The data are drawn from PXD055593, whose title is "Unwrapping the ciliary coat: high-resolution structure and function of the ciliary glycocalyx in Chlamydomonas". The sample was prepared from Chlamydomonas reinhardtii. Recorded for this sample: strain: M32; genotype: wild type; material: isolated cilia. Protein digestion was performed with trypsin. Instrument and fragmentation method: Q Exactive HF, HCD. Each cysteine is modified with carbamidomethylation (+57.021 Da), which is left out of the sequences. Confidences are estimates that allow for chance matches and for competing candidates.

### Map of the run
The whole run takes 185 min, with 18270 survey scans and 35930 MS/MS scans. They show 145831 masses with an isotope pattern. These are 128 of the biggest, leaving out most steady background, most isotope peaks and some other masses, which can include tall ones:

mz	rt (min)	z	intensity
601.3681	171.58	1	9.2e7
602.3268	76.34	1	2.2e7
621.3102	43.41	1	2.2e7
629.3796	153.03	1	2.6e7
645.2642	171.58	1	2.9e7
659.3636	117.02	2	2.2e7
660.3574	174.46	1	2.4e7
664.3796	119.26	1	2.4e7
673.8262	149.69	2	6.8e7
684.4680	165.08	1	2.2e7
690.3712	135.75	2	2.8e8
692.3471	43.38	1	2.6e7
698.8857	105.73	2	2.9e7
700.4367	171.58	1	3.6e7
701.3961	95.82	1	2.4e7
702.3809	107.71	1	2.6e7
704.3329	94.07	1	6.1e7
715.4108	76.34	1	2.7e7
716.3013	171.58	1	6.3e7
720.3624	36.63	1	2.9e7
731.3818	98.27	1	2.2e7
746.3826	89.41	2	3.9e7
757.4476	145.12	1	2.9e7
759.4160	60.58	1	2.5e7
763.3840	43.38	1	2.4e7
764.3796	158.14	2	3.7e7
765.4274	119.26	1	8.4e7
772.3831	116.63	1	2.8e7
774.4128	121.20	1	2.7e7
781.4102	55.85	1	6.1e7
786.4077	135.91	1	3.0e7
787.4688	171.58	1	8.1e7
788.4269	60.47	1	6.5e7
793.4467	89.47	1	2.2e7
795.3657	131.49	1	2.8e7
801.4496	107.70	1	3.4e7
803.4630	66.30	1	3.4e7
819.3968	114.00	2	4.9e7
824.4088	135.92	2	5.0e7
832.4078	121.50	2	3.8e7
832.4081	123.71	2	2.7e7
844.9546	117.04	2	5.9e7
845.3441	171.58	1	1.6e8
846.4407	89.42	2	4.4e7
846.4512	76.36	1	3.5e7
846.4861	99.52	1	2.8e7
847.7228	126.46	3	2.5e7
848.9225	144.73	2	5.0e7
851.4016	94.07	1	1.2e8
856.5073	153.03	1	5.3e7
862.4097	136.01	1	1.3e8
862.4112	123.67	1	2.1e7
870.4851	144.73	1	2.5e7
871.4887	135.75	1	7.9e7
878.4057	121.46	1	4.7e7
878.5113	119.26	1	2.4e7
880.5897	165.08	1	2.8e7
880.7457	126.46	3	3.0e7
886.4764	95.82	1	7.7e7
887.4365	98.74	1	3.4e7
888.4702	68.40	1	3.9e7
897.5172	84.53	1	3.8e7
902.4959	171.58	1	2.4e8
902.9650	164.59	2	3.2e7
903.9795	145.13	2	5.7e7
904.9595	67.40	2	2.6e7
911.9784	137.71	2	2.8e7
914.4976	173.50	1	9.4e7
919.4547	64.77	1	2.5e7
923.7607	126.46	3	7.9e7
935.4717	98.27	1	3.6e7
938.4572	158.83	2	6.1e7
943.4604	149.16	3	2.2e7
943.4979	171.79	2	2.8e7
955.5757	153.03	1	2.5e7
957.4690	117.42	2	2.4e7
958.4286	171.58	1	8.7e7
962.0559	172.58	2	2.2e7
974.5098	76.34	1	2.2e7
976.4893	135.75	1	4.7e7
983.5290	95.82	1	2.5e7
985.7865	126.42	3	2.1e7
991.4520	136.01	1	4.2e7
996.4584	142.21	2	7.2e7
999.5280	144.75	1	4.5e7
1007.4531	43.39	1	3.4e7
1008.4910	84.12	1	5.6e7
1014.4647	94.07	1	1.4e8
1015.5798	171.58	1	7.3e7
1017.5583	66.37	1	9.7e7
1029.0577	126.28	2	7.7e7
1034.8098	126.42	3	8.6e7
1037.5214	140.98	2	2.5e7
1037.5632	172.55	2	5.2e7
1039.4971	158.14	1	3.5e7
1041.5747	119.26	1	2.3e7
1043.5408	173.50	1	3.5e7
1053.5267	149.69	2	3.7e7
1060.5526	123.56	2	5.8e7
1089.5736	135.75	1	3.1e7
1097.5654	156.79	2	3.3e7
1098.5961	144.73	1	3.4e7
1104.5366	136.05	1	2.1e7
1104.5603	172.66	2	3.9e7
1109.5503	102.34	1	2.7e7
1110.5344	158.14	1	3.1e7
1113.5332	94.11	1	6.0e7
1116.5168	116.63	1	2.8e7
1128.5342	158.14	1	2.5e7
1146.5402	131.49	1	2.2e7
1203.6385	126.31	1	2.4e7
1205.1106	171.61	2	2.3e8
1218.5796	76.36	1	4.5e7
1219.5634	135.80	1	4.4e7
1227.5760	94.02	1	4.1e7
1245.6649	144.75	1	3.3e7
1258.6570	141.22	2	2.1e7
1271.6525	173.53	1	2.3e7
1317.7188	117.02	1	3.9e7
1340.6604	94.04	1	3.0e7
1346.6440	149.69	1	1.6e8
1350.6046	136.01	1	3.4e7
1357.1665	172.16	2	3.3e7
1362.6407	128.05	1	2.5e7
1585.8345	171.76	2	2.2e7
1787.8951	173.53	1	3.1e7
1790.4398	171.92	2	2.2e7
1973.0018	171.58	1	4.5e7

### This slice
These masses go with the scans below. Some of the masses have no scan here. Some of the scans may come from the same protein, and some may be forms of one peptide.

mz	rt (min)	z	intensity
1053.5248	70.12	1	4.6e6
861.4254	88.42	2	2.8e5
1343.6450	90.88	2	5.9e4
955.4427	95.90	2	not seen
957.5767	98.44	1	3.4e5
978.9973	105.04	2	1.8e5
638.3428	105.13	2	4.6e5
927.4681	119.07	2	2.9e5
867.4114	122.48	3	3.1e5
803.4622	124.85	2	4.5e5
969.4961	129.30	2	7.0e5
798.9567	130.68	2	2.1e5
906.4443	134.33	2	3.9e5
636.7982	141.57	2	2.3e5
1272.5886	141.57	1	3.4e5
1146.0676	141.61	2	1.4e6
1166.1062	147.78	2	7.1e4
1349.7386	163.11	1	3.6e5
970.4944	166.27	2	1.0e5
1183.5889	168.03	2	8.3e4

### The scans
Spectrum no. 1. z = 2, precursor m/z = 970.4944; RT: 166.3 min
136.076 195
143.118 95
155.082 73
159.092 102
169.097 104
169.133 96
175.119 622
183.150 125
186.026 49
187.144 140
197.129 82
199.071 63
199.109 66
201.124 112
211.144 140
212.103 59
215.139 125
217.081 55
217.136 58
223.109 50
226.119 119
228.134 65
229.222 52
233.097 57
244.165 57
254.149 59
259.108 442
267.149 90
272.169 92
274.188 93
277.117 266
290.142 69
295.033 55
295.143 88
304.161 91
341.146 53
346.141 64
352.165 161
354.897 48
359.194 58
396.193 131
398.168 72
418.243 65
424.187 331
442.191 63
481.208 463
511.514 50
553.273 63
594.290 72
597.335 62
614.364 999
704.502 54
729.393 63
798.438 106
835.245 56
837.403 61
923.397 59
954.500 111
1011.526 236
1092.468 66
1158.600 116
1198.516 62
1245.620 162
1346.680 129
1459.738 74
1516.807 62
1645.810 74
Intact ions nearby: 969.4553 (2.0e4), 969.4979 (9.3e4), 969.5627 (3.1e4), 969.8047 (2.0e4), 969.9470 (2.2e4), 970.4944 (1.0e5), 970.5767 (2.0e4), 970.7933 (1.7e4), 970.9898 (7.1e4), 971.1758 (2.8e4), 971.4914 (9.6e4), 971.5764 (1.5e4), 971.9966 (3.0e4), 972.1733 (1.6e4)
Proposed peptides:
  (ac)-SFFGLTSFGPQDPVKDR - probable
Peak annotations: int(GP) 155.082 | int(PV-CO) 169.133 | y1 175.119 | int(LT-CO) 187.144 | int(PV) 197.129 | int(LT) 215.139 | int(PQ) 226.119 | b2-H2O 259.108 | int(FF-CO) 267.149 | b2 277.117 | y2 290.142 | int(FF) 295.143 | int(PQD) 341.146 | int(FFG) 352.165 | int(GLTS) 359.194 | a3 396.193 | int(GPQD) 398.168 | y3 418.243 | b3 424.187 | b4 481.208 | b5 594.290 | y5-NH3 597.335 | y5 614.364 | y6 729.393 | y8 954.500 | y9 1011.526 | y10 1158.600 | y11 1245.620 | y12 1346.680 | y13 1459.738 | y15-H2O 1645.810

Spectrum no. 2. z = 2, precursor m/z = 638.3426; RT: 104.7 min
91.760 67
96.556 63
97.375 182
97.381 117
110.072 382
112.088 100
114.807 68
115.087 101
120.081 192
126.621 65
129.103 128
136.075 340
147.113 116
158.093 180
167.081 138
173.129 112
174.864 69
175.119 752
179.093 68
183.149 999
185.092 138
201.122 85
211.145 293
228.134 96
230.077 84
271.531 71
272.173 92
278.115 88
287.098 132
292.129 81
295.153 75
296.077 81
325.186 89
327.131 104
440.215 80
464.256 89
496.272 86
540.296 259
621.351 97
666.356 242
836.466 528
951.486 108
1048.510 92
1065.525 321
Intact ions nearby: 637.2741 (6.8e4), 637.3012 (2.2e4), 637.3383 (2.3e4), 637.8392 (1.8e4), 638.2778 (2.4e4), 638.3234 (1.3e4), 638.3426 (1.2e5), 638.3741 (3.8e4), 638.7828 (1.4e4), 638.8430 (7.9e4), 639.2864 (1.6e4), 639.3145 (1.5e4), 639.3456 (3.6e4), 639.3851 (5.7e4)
Proposed peptides:
  PLNDGIYQSIR - secure
Peak annotations: imm(R-NH3) 112.088 | imm(Y) 136.075 | y1-NH3 158.093 | int(SI-CO) 173.129 | y1 175.119 | a2 183.149 | int(SI) 201.122 | b2 211.145 | int(LN) 228.134 | int(ND) 230.077 | int(NDG) 287.098 | int(YQ) 292.129 | b3 325.186 | b4 440.215 | y5 666.356 | y7 836.466 | y8 951.486 | y9-NH3 1048.510 | y9 1065.525

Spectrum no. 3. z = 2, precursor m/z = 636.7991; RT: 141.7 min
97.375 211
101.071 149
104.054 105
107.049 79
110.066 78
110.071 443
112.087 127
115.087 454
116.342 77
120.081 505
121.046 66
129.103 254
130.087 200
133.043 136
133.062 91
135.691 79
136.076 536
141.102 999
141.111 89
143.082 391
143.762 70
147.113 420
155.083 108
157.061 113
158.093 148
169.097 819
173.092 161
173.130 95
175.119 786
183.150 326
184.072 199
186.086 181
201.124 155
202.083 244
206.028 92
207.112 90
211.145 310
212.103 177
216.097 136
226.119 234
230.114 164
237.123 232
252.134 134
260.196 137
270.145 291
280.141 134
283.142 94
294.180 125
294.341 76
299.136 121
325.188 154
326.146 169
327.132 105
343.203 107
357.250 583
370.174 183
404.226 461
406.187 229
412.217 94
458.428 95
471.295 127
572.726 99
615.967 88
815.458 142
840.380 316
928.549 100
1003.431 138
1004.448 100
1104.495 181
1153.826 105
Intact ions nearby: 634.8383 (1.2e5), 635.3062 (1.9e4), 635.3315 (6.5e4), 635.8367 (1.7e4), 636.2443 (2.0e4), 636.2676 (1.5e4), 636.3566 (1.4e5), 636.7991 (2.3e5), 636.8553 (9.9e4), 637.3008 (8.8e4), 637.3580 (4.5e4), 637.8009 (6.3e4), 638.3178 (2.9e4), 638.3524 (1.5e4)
Proposed peptides:
  PATYSSFDTQR - secure
Peak annotations: imm(Q) 101.071 | imm(R-NH3) 112.087 | imm(F) 120.081 | imm(Y) 136.076 | a2 141.102 | y1-NH3 158.093 | b2 169.097 | y1 175.119 | b3-H2O 252.134 | b3 270.145 | y3 404.226 | y7 840.380 | y8 1003.431 | y9 1104.495

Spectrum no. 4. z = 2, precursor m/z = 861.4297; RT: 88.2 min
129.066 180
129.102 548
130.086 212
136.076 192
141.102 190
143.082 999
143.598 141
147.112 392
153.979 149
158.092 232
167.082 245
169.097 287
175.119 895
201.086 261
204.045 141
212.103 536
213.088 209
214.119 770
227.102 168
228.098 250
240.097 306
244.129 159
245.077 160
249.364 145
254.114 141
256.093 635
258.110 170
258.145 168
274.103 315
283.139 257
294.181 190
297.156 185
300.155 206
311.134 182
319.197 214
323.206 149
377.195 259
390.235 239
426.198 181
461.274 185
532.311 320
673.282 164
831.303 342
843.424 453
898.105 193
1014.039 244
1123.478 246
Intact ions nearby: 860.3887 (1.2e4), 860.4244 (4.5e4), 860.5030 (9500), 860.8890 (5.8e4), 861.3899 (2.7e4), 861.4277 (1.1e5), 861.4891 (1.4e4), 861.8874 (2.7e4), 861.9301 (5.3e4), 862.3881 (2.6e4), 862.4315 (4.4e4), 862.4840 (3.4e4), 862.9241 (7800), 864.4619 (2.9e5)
Proposed peptides:
  AAALDEQYAEQAAATAK - probable
Peak annotations: y1-H2O 129.102 | y1-NH3 130.086 | imm(Y) 136.076 | b2 143.082 | y1 147.112 | b3 214.119 | int(AAT) 244.129 | int(ALD) 300.155 | y3 319.197 | y4 390.235 | y5 461.274 | y6 532.311 | y9-NH3 843.424

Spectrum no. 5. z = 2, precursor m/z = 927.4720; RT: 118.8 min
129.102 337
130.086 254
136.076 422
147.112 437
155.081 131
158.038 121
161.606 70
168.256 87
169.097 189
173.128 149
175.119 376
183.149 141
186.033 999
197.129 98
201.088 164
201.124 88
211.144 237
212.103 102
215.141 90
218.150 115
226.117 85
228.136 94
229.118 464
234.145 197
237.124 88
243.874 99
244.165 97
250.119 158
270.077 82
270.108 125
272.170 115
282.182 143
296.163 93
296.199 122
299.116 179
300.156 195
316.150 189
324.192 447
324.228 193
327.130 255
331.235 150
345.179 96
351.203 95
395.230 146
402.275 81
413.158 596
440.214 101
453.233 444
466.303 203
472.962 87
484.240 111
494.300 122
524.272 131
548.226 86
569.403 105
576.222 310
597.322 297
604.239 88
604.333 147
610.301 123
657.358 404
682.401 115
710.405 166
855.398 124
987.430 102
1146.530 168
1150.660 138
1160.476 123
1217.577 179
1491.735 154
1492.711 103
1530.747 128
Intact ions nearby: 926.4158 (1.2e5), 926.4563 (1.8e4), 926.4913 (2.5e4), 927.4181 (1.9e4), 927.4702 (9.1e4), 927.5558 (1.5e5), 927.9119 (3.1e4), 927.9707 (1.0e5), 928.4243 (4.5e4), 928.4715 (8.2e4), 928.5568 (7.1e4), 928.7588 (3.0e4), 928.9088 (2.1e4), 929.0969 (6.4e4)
Proposed peptides:
  (pyro)-QLVEALAQTRPGEDESK - secure
Peak annotations: y1-H2O 129.102 | y1-NH3 130.086 | y1 147.112 | a2 197.129 | y2 234.145 | a3 296.199 | int(VEA) 300.156 | b3 324.192 | y3-H2O 345.179 | b4 453.233 | b5 524.272 | y10 1146.530 | y11 1217.577 | b14 1491.735 | y14 1530.747

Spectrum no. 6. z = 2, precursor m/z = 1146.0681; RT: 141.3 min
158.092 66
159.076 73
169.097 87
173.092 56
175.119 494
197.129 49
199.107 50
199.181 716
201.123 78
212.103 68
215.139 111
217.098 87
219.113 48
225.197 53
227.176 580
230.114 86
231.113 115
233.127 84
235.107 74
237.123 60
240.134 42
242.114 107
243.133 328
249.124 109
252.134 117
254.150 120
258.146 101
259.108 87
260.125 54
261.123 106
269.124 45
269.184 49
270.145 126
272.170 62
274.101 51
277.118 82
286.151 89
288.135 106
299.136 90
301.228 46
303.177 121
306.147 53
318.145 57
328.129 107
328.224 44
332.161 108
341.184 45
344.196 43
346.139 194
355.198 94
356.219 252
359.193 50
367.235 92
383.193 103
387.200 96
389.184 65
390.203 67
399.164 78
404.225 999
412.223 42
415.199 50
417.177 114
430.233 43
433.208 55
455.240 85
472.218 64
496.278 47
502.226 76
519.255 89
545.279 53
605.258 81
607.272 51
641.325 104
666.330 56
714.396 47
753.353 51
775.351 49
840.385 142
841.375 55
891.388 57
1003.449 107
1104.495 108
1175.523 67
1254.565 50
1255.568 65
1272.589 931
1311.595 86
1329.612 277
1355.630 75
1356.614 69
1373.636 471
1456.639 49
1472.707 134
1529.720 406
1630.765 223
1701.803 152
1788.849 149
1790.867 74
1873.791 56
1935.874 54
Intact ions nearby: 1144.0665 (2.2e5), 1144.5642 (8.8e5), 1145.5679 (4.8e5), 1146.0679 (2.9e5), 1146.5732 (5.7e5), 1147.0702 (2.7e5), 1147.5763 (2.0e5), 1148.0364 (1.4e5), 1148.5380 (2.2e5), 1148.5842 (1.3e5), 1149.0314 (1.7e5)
Relative to scan 3, this peptide measures about 1018.54 Da heavier. The peaks in common include scan 3's y1, y3, y7, y8 and y9.
Proposed peptides:
  LLEFSATGVTPATYSSFDTQR - secure
Peak annotations: y1-NH3 158.092 | int(SA) 159.076 | int(PA) 169.097 | int(AT) 173.092 | y1 175.119 | int(TP) 199.107 | a2 199.181 | int(VT) 201.123 | int(TQ-H2O) 212.103 | int(LE-CO) 215.139 | int(FS-H2O) 217.098 | b2 227.176 | int(TQ) 230.114 | int(FS) 235.107 | int(TGV-H2O) 240.134 | int(SAT-H2O) 242.114 | int(LE) 243.133 | int(EF-CO) 249.124 | int(TPA-H2O) 252.134 | int(TGV) 258.146 | int(EF-H2O) 259.108 | int(SAT) 260.125 | int(TPA) 270.145 | int(EF) 277.118 | y2-NH3 286.151 | int(FSA-H2O) 288.135 | y2 303.177 | int(FSA) 306.147 | a3 328.224 | int(GVTP) 355.198 | b3 356.219 | int(TGVT) 359.193 | y3-NH3 387.200 | int(LEF) 390.203 | y3 404.225 | int(PATY) 433.208 | y4-NH3 502.226 | y4 519.255 | int(PATYSS) 607.272 | y5 666.330 | y6 753.353 | y7 840.385 | y8 1003.449 | y9 1104.495 | y10 1175.523 | y11-H2O 1254.565 | y11-NH3 1255.568 | y11 1272.589 | y12-H2O 1355.630 | y12-NH3 1356.614 | y12 1373.636 | y13 1472.707 | y14 1529.720 | y15 1630.765 | y16 1701.803 | y17 1788.849

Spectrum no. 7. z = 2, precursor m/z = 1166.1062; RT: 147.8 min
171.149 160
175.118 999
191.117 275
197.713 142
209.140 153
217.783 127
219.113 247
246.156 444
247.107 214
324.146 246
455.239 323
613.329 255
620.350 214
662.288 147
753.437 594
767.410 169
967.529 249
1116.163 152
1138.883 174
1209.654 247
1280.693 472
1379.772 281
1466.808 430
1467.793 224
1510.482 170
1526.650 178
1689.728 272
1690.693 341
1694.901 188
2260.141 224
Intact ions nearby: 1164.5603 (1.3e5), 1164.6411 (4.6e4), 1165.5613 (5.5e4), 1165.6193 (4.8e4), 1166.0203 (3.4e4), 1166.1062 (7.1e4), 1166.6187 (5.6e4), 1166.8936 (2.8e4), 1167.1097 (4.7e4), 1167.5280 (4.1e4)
Proposed peptides:
  YTIGDSDISVALEVDGATHIVR - probable
Peak annotations: y1 175.118 | b2-H2O 247.107 | y7 753.437 | y9 967.529 | y11 1209.654 | y12 1280.693 | y13 1379.772 | y16 1694.901

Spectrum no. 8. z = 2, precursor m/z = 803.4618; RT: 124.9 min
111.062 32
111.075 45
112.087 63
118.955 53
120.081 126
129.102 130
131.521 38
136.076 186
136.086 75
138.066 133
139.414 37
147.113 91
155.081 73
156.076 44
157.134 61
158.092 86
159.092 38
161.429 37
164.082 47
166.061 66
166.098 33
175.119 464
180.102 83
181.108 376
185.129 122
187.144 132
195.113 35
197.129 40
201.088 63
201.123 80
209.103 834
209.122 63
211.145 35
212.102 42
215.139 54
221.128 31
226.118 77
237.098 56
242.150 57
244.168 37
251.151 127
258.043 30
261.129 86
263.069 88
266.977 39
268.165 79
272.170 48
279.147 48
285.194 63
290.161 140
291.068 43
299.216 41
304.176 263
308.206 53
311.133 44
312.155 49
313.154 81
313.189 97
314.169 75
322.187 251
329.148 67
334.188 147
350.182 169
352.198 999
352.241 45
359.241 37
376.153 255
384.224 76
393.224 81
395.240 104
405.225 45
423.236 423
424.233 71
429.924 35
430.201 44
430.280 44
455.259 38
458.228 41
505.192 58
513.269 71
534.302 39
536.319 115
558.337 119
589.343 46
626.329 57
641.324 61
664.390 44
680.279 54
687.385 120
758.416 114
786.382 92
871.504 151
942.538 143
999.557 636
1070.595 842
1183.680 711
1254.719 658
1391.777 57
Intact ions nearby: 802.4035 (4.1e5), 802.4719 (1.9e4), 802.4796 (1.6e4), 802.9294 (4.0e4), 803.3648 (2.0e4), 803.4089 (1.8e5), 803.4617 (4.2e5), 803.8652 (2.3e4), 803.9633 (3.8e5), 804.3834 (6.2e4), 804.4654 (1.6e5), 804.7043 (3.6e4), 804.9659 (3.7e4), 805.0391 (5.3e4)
Proposed peptides:
  TLHALAGALAEQALAR - secure
Peak annotations: imm(R-NH3) 112.087 | int(AL-CO) 157.134 | y1-NH3 158.092 | y1 175.119 | int(HA-CO) 181.108 | int(AL) 185.129 | a2 187.144 | b2-H2O 197.129 | int(AE) 201.088 | int(HA) 209.103 | b2 215.139 | int(LAG) 242.150 | int(LH) 251.151 | int(AEQ-H2O) 311.133 | int(QAL) 313.189 | int(LAE) 314.169 | int(LHA) 322.187 | int(AEQ) 329.148 | b3-H2O 334.188 | b3 352.198 | y3 359.241 | int(QALA) 384.224 | int(HALA) 393.224 | a4 395.240 | b4-H2O 405.225 | b4 423.236 | y4 430.280 | b5 536.319 | y5 558.337 | b6-H2O 589.343 | y6 687.385 | y7 758.416 | y8 871.504 | y9 942.538 | y10 999.557 | y11 1070.595 | y12 1183.680 | y13 1254.719 | y14 1391.777

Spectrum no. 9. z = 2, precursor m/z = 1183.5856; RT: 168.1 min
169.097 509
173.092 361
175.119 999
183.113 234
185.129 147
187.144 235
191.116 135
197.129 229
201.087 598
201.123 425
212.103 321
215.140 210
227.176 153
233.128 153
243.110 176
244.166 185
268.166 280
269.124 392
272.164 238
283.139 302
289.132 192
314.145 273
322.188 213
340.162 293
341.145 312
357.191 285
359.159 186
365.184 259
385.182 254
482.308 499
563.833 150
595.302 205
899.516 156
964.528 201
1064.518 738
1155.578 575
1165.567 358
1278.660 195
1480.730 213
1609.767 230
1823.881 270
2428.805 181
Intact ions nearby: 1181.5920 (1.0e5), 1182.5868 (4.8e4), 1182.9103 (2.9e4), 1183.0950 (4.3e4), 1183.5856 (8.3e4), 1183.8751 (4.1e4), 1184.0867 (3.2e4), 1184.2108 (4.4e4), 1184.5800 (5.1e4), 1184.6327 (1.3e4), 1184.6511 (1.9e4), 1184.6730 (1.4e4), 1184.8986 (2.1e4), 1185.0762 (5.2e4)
Proposed peptides:
  AAGGGAASAAAEAMLTPGSSVLSMMR isolated at M+1 - probable
Peak annotations: y1 175.119 | int(AGGG) 243.110 | y2-NH3 289.132 | b5 314.145 | b6 385.182 | y10 1064.518 | y11 1165.567 | y12 1278.660 | y14 1480.730 | y15 1609.767 | b22-H2O 1823.881

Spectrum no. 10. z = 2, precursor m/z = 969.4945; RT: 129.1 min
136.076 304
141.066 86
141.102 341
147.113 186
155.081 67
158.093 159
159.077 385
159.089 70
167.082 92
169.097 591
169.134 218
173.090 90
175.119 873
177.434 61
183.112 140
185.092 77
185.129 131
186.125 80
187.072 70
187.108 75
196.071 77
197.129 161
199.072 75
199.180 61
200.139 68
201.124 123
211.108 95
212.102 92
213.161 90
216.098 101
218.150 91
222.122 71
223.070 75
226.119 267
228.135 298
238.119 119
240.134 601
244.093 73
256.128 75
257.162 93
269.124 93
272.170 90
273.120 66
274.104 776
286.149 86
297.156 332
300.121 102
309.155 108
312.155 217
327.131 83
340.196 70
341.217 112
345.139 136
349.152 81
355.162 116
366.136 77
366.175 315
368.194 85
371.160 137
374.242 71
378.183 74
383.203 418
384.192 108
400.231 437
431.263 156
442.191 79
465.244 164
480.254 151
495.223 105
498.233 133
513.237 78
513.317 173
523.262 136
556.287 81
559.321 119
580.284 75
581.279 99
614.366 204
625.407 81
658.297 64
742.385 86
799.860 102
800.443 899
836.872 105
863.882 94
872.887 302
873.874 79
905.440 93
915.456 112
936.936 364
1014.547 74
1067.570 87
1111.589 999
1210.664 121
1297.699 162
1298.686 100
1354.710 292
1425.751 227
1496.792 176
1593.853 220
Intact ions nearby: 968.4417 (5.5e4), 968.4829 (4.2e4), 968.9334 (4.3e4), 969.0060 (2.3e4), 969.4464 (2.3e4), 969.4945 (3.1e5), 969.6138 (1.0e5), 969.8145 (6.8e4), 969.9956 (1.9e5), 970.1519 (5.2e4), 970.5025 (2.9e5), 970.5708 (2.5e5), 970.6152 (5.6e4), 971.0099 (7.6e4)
Proposed peptides:
  SADAPAAGSVPVDWTLPQR - secure
Peak annotations: b2-H2O 141.066 | int(AP-CO) 141.102 | y1-NH3 158.093 | b2 159.077 | imm(W) 159.089 | int(AP) 169.097 | int(VP-CO) 169.134 | y1 175.119 | int(AD) 187.072 | int(SV) 187.108 | int(VP) 197.129 | int(AGS) 216.098 | int(PQ) 226.119 | int(APA) 240.134 | b3 274.104 | y2-NH3 286.149 | int(PAAG) 297.156 | int(PVD) 312.155 | b4-H2O 327.131 | b4 345.139 | int(ADAP) 355.162 | y3-NH3 383.203 | y3 400.231 | b5 442.191 | b6-H2O 495.223 | int(PVDW) 498.233 | b6 513.237 | y4 513.317 | y9++ 556.287 | y5 614.366 | y6 800.443 | y7 915.456 | y8 1014.547 | y9 1111.589 | y10 1210.664 | y11 1297.699 | y12 1354.710 | y13 1425.751 | y14 1496.792 | y15 1593.853

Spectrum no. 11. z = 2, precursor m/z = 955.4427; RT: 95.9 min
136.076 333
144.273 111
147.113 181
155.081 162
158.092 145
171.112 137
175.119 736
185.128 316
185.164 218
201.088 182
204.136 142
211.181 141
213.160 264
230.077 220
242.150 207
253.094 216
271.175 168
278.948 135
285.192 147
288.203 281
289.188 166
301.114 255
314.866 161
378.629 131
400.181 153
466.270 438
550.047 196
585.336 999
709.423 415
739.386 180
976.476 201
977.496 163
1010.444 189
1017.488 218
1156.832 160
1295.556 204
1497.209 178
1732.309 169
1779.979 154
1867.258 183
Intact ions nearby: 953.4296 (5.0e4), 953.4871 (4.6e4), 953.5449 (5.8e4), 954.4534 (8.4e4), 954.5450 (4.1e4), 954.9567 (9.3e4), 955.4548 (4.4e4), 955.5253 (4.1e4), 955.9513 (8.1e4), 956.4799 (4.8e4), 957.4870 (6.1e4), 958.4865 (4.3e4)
Proposed peptides:
  VANDLTYDYDAAVEGHR isolated at M+1 - favoured
Peak annotations: imm(Y) 136.076 | y1-NH3 158.092 | b2 171.112 | y1 175.119 | int(AAV) 242.150 | int(AND) 301.114 | b4 400.181 | y7 739.386 | y9 1017.488 | y11 1295.556

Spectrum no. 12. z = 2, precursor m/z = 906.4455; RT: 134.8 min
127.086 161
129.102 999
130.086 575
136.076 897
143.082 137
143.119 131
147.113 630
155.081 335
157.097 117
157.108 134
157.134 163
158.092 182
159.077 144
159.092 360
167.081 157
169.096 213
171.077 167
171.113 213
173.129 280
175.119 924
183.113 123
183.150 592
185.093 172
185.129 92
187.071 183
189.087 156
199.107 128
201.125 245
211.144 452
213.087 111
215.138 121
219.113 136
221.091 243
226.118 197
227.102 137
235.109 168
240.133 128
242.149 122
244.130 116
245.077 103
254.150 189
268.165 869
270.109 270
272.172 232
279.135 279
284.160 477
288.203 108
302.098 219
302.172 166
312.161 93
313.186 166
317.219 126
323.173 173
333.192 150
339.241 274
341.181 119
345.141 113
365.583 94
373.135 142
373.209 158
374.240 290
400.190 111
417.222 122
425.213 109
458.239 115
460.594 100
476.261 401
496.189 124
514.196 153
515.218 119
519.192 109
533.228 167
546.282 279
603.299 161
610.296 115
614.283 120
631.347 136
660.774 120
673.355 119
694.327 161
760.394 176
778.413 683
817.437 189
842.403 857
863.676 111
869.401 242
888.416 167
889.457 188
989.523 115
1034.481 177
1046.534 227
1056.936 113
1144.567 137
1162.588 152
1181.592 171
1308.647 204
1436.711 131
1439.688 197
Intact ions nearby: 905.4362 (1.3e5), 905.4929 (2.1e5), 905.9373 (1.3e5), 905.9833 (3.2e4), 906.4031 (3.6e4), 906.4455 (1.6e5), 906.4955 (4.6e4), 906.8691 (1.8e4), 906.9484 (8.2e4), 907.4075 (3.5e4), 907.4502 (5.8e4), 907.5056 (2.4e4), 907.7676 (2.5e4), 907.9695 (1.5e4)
Proposed peptides:
  STLAMFDTQMAVVNQR - probable
Peak annotations: y1-H2O 157.108 | y1-NH3 158.092 | b2-H2O 171.077 | y1 175.119 | b2 189.087 | b3-H2O 284.160 | b3 302.172 | b4 373.209 | y3-NH3 400.190 | y3 417.222 | y7 817.437 | y9 1046.534 | y11 1308.647 | y12 1439.688

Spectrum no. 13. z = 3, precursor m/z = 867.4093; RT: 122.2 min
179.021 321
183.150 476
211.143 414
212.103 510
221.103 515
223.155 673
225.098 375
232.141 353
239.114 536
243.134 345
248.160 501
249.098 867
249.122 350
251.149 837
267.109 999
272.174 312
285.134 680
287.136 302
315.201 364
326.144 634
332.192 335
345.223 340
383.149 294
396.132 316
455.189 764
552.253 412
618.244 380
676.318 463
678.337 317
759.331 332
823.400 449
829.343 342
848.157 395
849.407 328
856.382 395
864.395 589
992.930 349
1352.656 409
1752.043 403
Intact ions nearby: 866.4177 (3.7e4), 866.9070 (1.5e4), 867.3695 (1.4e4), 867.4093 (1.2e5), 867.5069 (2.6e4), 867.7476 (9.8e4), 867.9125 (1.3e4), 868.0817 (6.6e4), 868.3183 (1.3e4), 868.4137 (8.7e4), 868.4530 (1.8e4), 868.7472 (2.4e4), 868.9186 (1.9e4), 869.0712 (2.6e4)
Proposed peptides:
  TSHEYVFHTFPIEHYTDTFTK - probable
Peak annotations: y2 248.160 | b3 326.144 | b4 455.189 | b5 618.244 | y11++ 676.318 | b7 864.395

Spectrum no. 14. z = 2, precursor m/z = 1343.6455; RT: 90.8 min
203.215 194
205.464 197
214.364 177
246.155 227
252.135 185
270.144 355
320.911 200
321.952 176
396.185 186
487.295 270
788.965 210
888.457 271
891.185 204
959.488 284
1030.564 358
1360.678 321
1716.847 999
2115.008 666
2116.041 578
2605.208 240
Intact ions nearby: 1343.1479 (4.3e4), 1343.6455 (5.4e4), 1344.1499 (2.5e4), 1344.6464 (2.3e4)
Proposed peptides:
  AGGN(deam)GGGVPATEPSTASAGSVAGSAGELQAR isolated at M+1 - uncertain
Peak annotations: y2 246.155 | int(PAT-H2O) 252.135 | int(PAT) 270.144 | y4 487.295 | y9 888.457 | y10 959.488 | y15 1360.678 | y19 1716.847 | y23 2115.008

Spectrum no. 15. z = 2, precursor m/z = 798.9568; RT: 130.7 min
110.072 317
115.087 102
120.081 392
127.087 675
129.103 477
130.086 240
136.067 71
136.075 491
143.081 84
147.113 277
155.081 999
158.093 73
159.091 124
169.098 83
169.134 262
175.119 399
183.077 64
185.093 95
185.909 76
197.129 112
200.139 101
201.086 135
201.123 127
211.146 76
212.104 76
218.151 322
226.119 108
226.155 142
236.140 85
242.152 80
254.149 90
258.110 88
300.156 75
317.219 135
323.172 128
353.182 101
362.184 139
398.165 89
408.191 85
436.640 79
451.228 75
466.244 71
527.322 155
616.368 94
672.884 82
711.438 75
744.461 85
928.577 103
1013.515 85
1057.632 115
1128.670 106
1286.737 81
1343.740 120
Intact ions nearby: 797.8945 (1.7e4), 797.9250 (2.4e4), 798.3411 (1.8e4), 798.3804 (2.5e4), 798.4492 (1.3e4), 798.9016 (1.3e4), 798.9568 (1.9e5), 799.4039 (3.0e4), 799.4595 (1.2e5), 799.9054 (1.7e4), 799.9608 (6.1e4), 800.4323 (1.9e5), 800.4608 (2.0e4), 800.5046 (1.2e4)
Proposed peptides:
  GPVGSAAEALKDALVAK - secure
Peak annotations: int(AA-CO) 115.087 | a2 127.087 | y1-H2O 129.103 | y1-NH3 130.086 | int(AA) 143.081 | y1 147.113 | b2 155.081 | int(PV-CO) 169.134 | int(AE-H2O) 183.077 | int(PV) 197.129 | y2-H2O 200.139 | int(AE) 201.086 | y2-NH3 201.123 | y2 218.151 | a3 226.155 | b3-H2O 236.140 | b3 254.149 | int(DAL) 300.156 | y3 317.219 | b6-H2O 451.228 | y6 616.368 | y7 744.461 | y9 928.577 | y10 1057.632 | y11 1128.670 | y13 1286.737 | y14 1343.740

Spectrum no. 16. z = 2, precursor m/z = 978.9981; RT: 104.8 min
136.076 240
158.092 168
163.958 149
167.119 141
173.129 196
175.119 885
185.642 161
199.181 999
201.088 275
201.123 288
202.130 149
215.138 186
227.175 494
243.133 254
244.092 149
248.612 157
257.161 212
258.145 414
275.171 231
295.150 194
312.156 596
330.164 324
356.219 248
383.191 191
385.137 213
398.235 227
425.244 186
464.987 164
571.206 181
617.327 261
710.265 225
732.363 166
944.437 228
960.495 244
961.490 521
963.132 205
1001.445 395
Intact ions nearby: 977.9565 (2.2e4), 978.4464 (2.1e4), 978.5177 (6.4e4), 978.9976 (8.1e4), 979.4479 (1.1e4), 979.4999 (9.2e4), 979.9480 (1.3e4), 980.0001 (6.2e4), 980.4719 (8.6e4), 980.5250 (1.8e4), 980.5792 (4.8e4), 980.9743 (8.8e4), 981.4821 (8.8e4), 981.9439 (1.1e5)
Proposed peptides:
  LIESLAETVGPDDENVQK - probable
Peak annotations: a2 199.181 | b2 227.175 | y2-H2O 257.161 | y2-NH3 258.145 | y2 275.171 | int(IES-H2O) 312.156 | int(IES) 330.164 | b3 356.219 | int(GPDD) 385.137 | b4-H2O 425.244 | y5 617.327 | y6 732.363 | y8 944.437 | y9 1001.445

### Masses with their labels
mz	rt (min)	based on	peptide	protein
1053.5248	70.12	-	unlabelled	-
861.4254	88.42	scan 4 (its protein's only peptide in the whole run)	AAALDEQYAEQAAATAK	Uncharacterized protein (A0A2K3CYS3) (rests on one peptide)
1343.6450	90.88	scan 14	AGGN(deam)GGGVPATEPSTASAGSVAGSAGELQAR isolated at M+1 (uncertain)	CFAP70, if the peptide is right
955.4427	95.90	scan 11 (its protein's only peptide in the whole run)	VANDLTYDYDAAVEGHR isolated at M+1 (uncertain)	Uncharacterized protein (A0A2K3CYS3), if the peptide is right (rests on one peptide)
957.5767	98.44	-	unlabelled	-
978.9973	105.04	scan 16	LIESLAETVGPDDENVQK	Uncharacterized protein (A0A2K3DW27)
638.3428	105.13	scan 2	PLNDGIYQSIR	Trichohyalin-plectin-homology domain-containing protein (A8IUX7)
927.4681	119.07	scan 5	(pyro)-QLVEALAQTRPGEDESK	Uncharacterized protein (A0A2K3DW27)
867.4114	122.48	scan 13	TSHEYVFHTFPIEHYTDTFTK	Uncharacterized protein (A8J250)
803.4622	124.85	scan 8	TLHALAGALAEQALAR	CFAP70
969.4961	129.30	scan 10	SADAPAAGSVPVDWTLPQR	Trichohyalin-plectin-homology domain-containing protein (A8IUX7)
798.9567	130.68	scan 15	GPVGSAAEALKDALVAK	Trichohyalin-plectin-homology domain-containing protein (A8IUX7)
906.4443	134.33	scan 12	STLAMFDTQMAVVNQR	Trichohyalin-plectin-homology domain-containing protein (A8IUX7)
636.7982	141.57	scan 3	PATYSSFDTQR	Uncharacterized protein (A8J250)
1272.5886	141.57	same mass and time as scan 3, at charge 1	PATYSSFDTQR	Uncharacterized protein (A8J250)
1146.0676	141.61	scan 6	LLEFSATGVTPATYSSFDTQR	Uncharacterized protein (A8J250)
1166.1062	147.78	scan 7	YTIGDSDISVALEVDGATHIVR	Uncharacterized protein (A8J250)
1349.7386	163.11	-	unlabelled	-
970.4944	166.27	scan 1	(ac)-SFFGLTSFGPQDPVKDR	Uncharacterized protein (A8J250)
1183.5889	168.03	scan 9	AAGGGAASAAAEAMLTPGSSVLSMMR isolated at M+1	CFAP70

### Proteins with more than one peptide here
- Scans 1, 3, 6, 7 and 13: 5 peptides of Uncharacterized protein (CHLRE_06g283100v5, A8J250). These scans cover residues 2-18, 21-63 and 110-130 of its 197 residues.
- Scans 2, 10, 12 and 15: 4 peptides of Trichohyalin-plectin-homology domain-containing protein (CHLRE_14g629200v5, A8IUX7). These scans cover residues 9-25, 34-44, 129-147 and 188-203 of its 522 residues.
- Scans 5 and 16: 2 peptides of Uncharacterized protein (CHLRE_03g156700v5, A0A2K3DW27). These scans cover residues 75-91 and 1100-1117 of its 1755 residues.
- Scans 8 and 9: 2 peptides of Cilia- and flagella-associated protein 70 (CFAP70, A8ITV9). These scans cover residues 789-830 of its 1104 residues. Scan 14 may belong here too.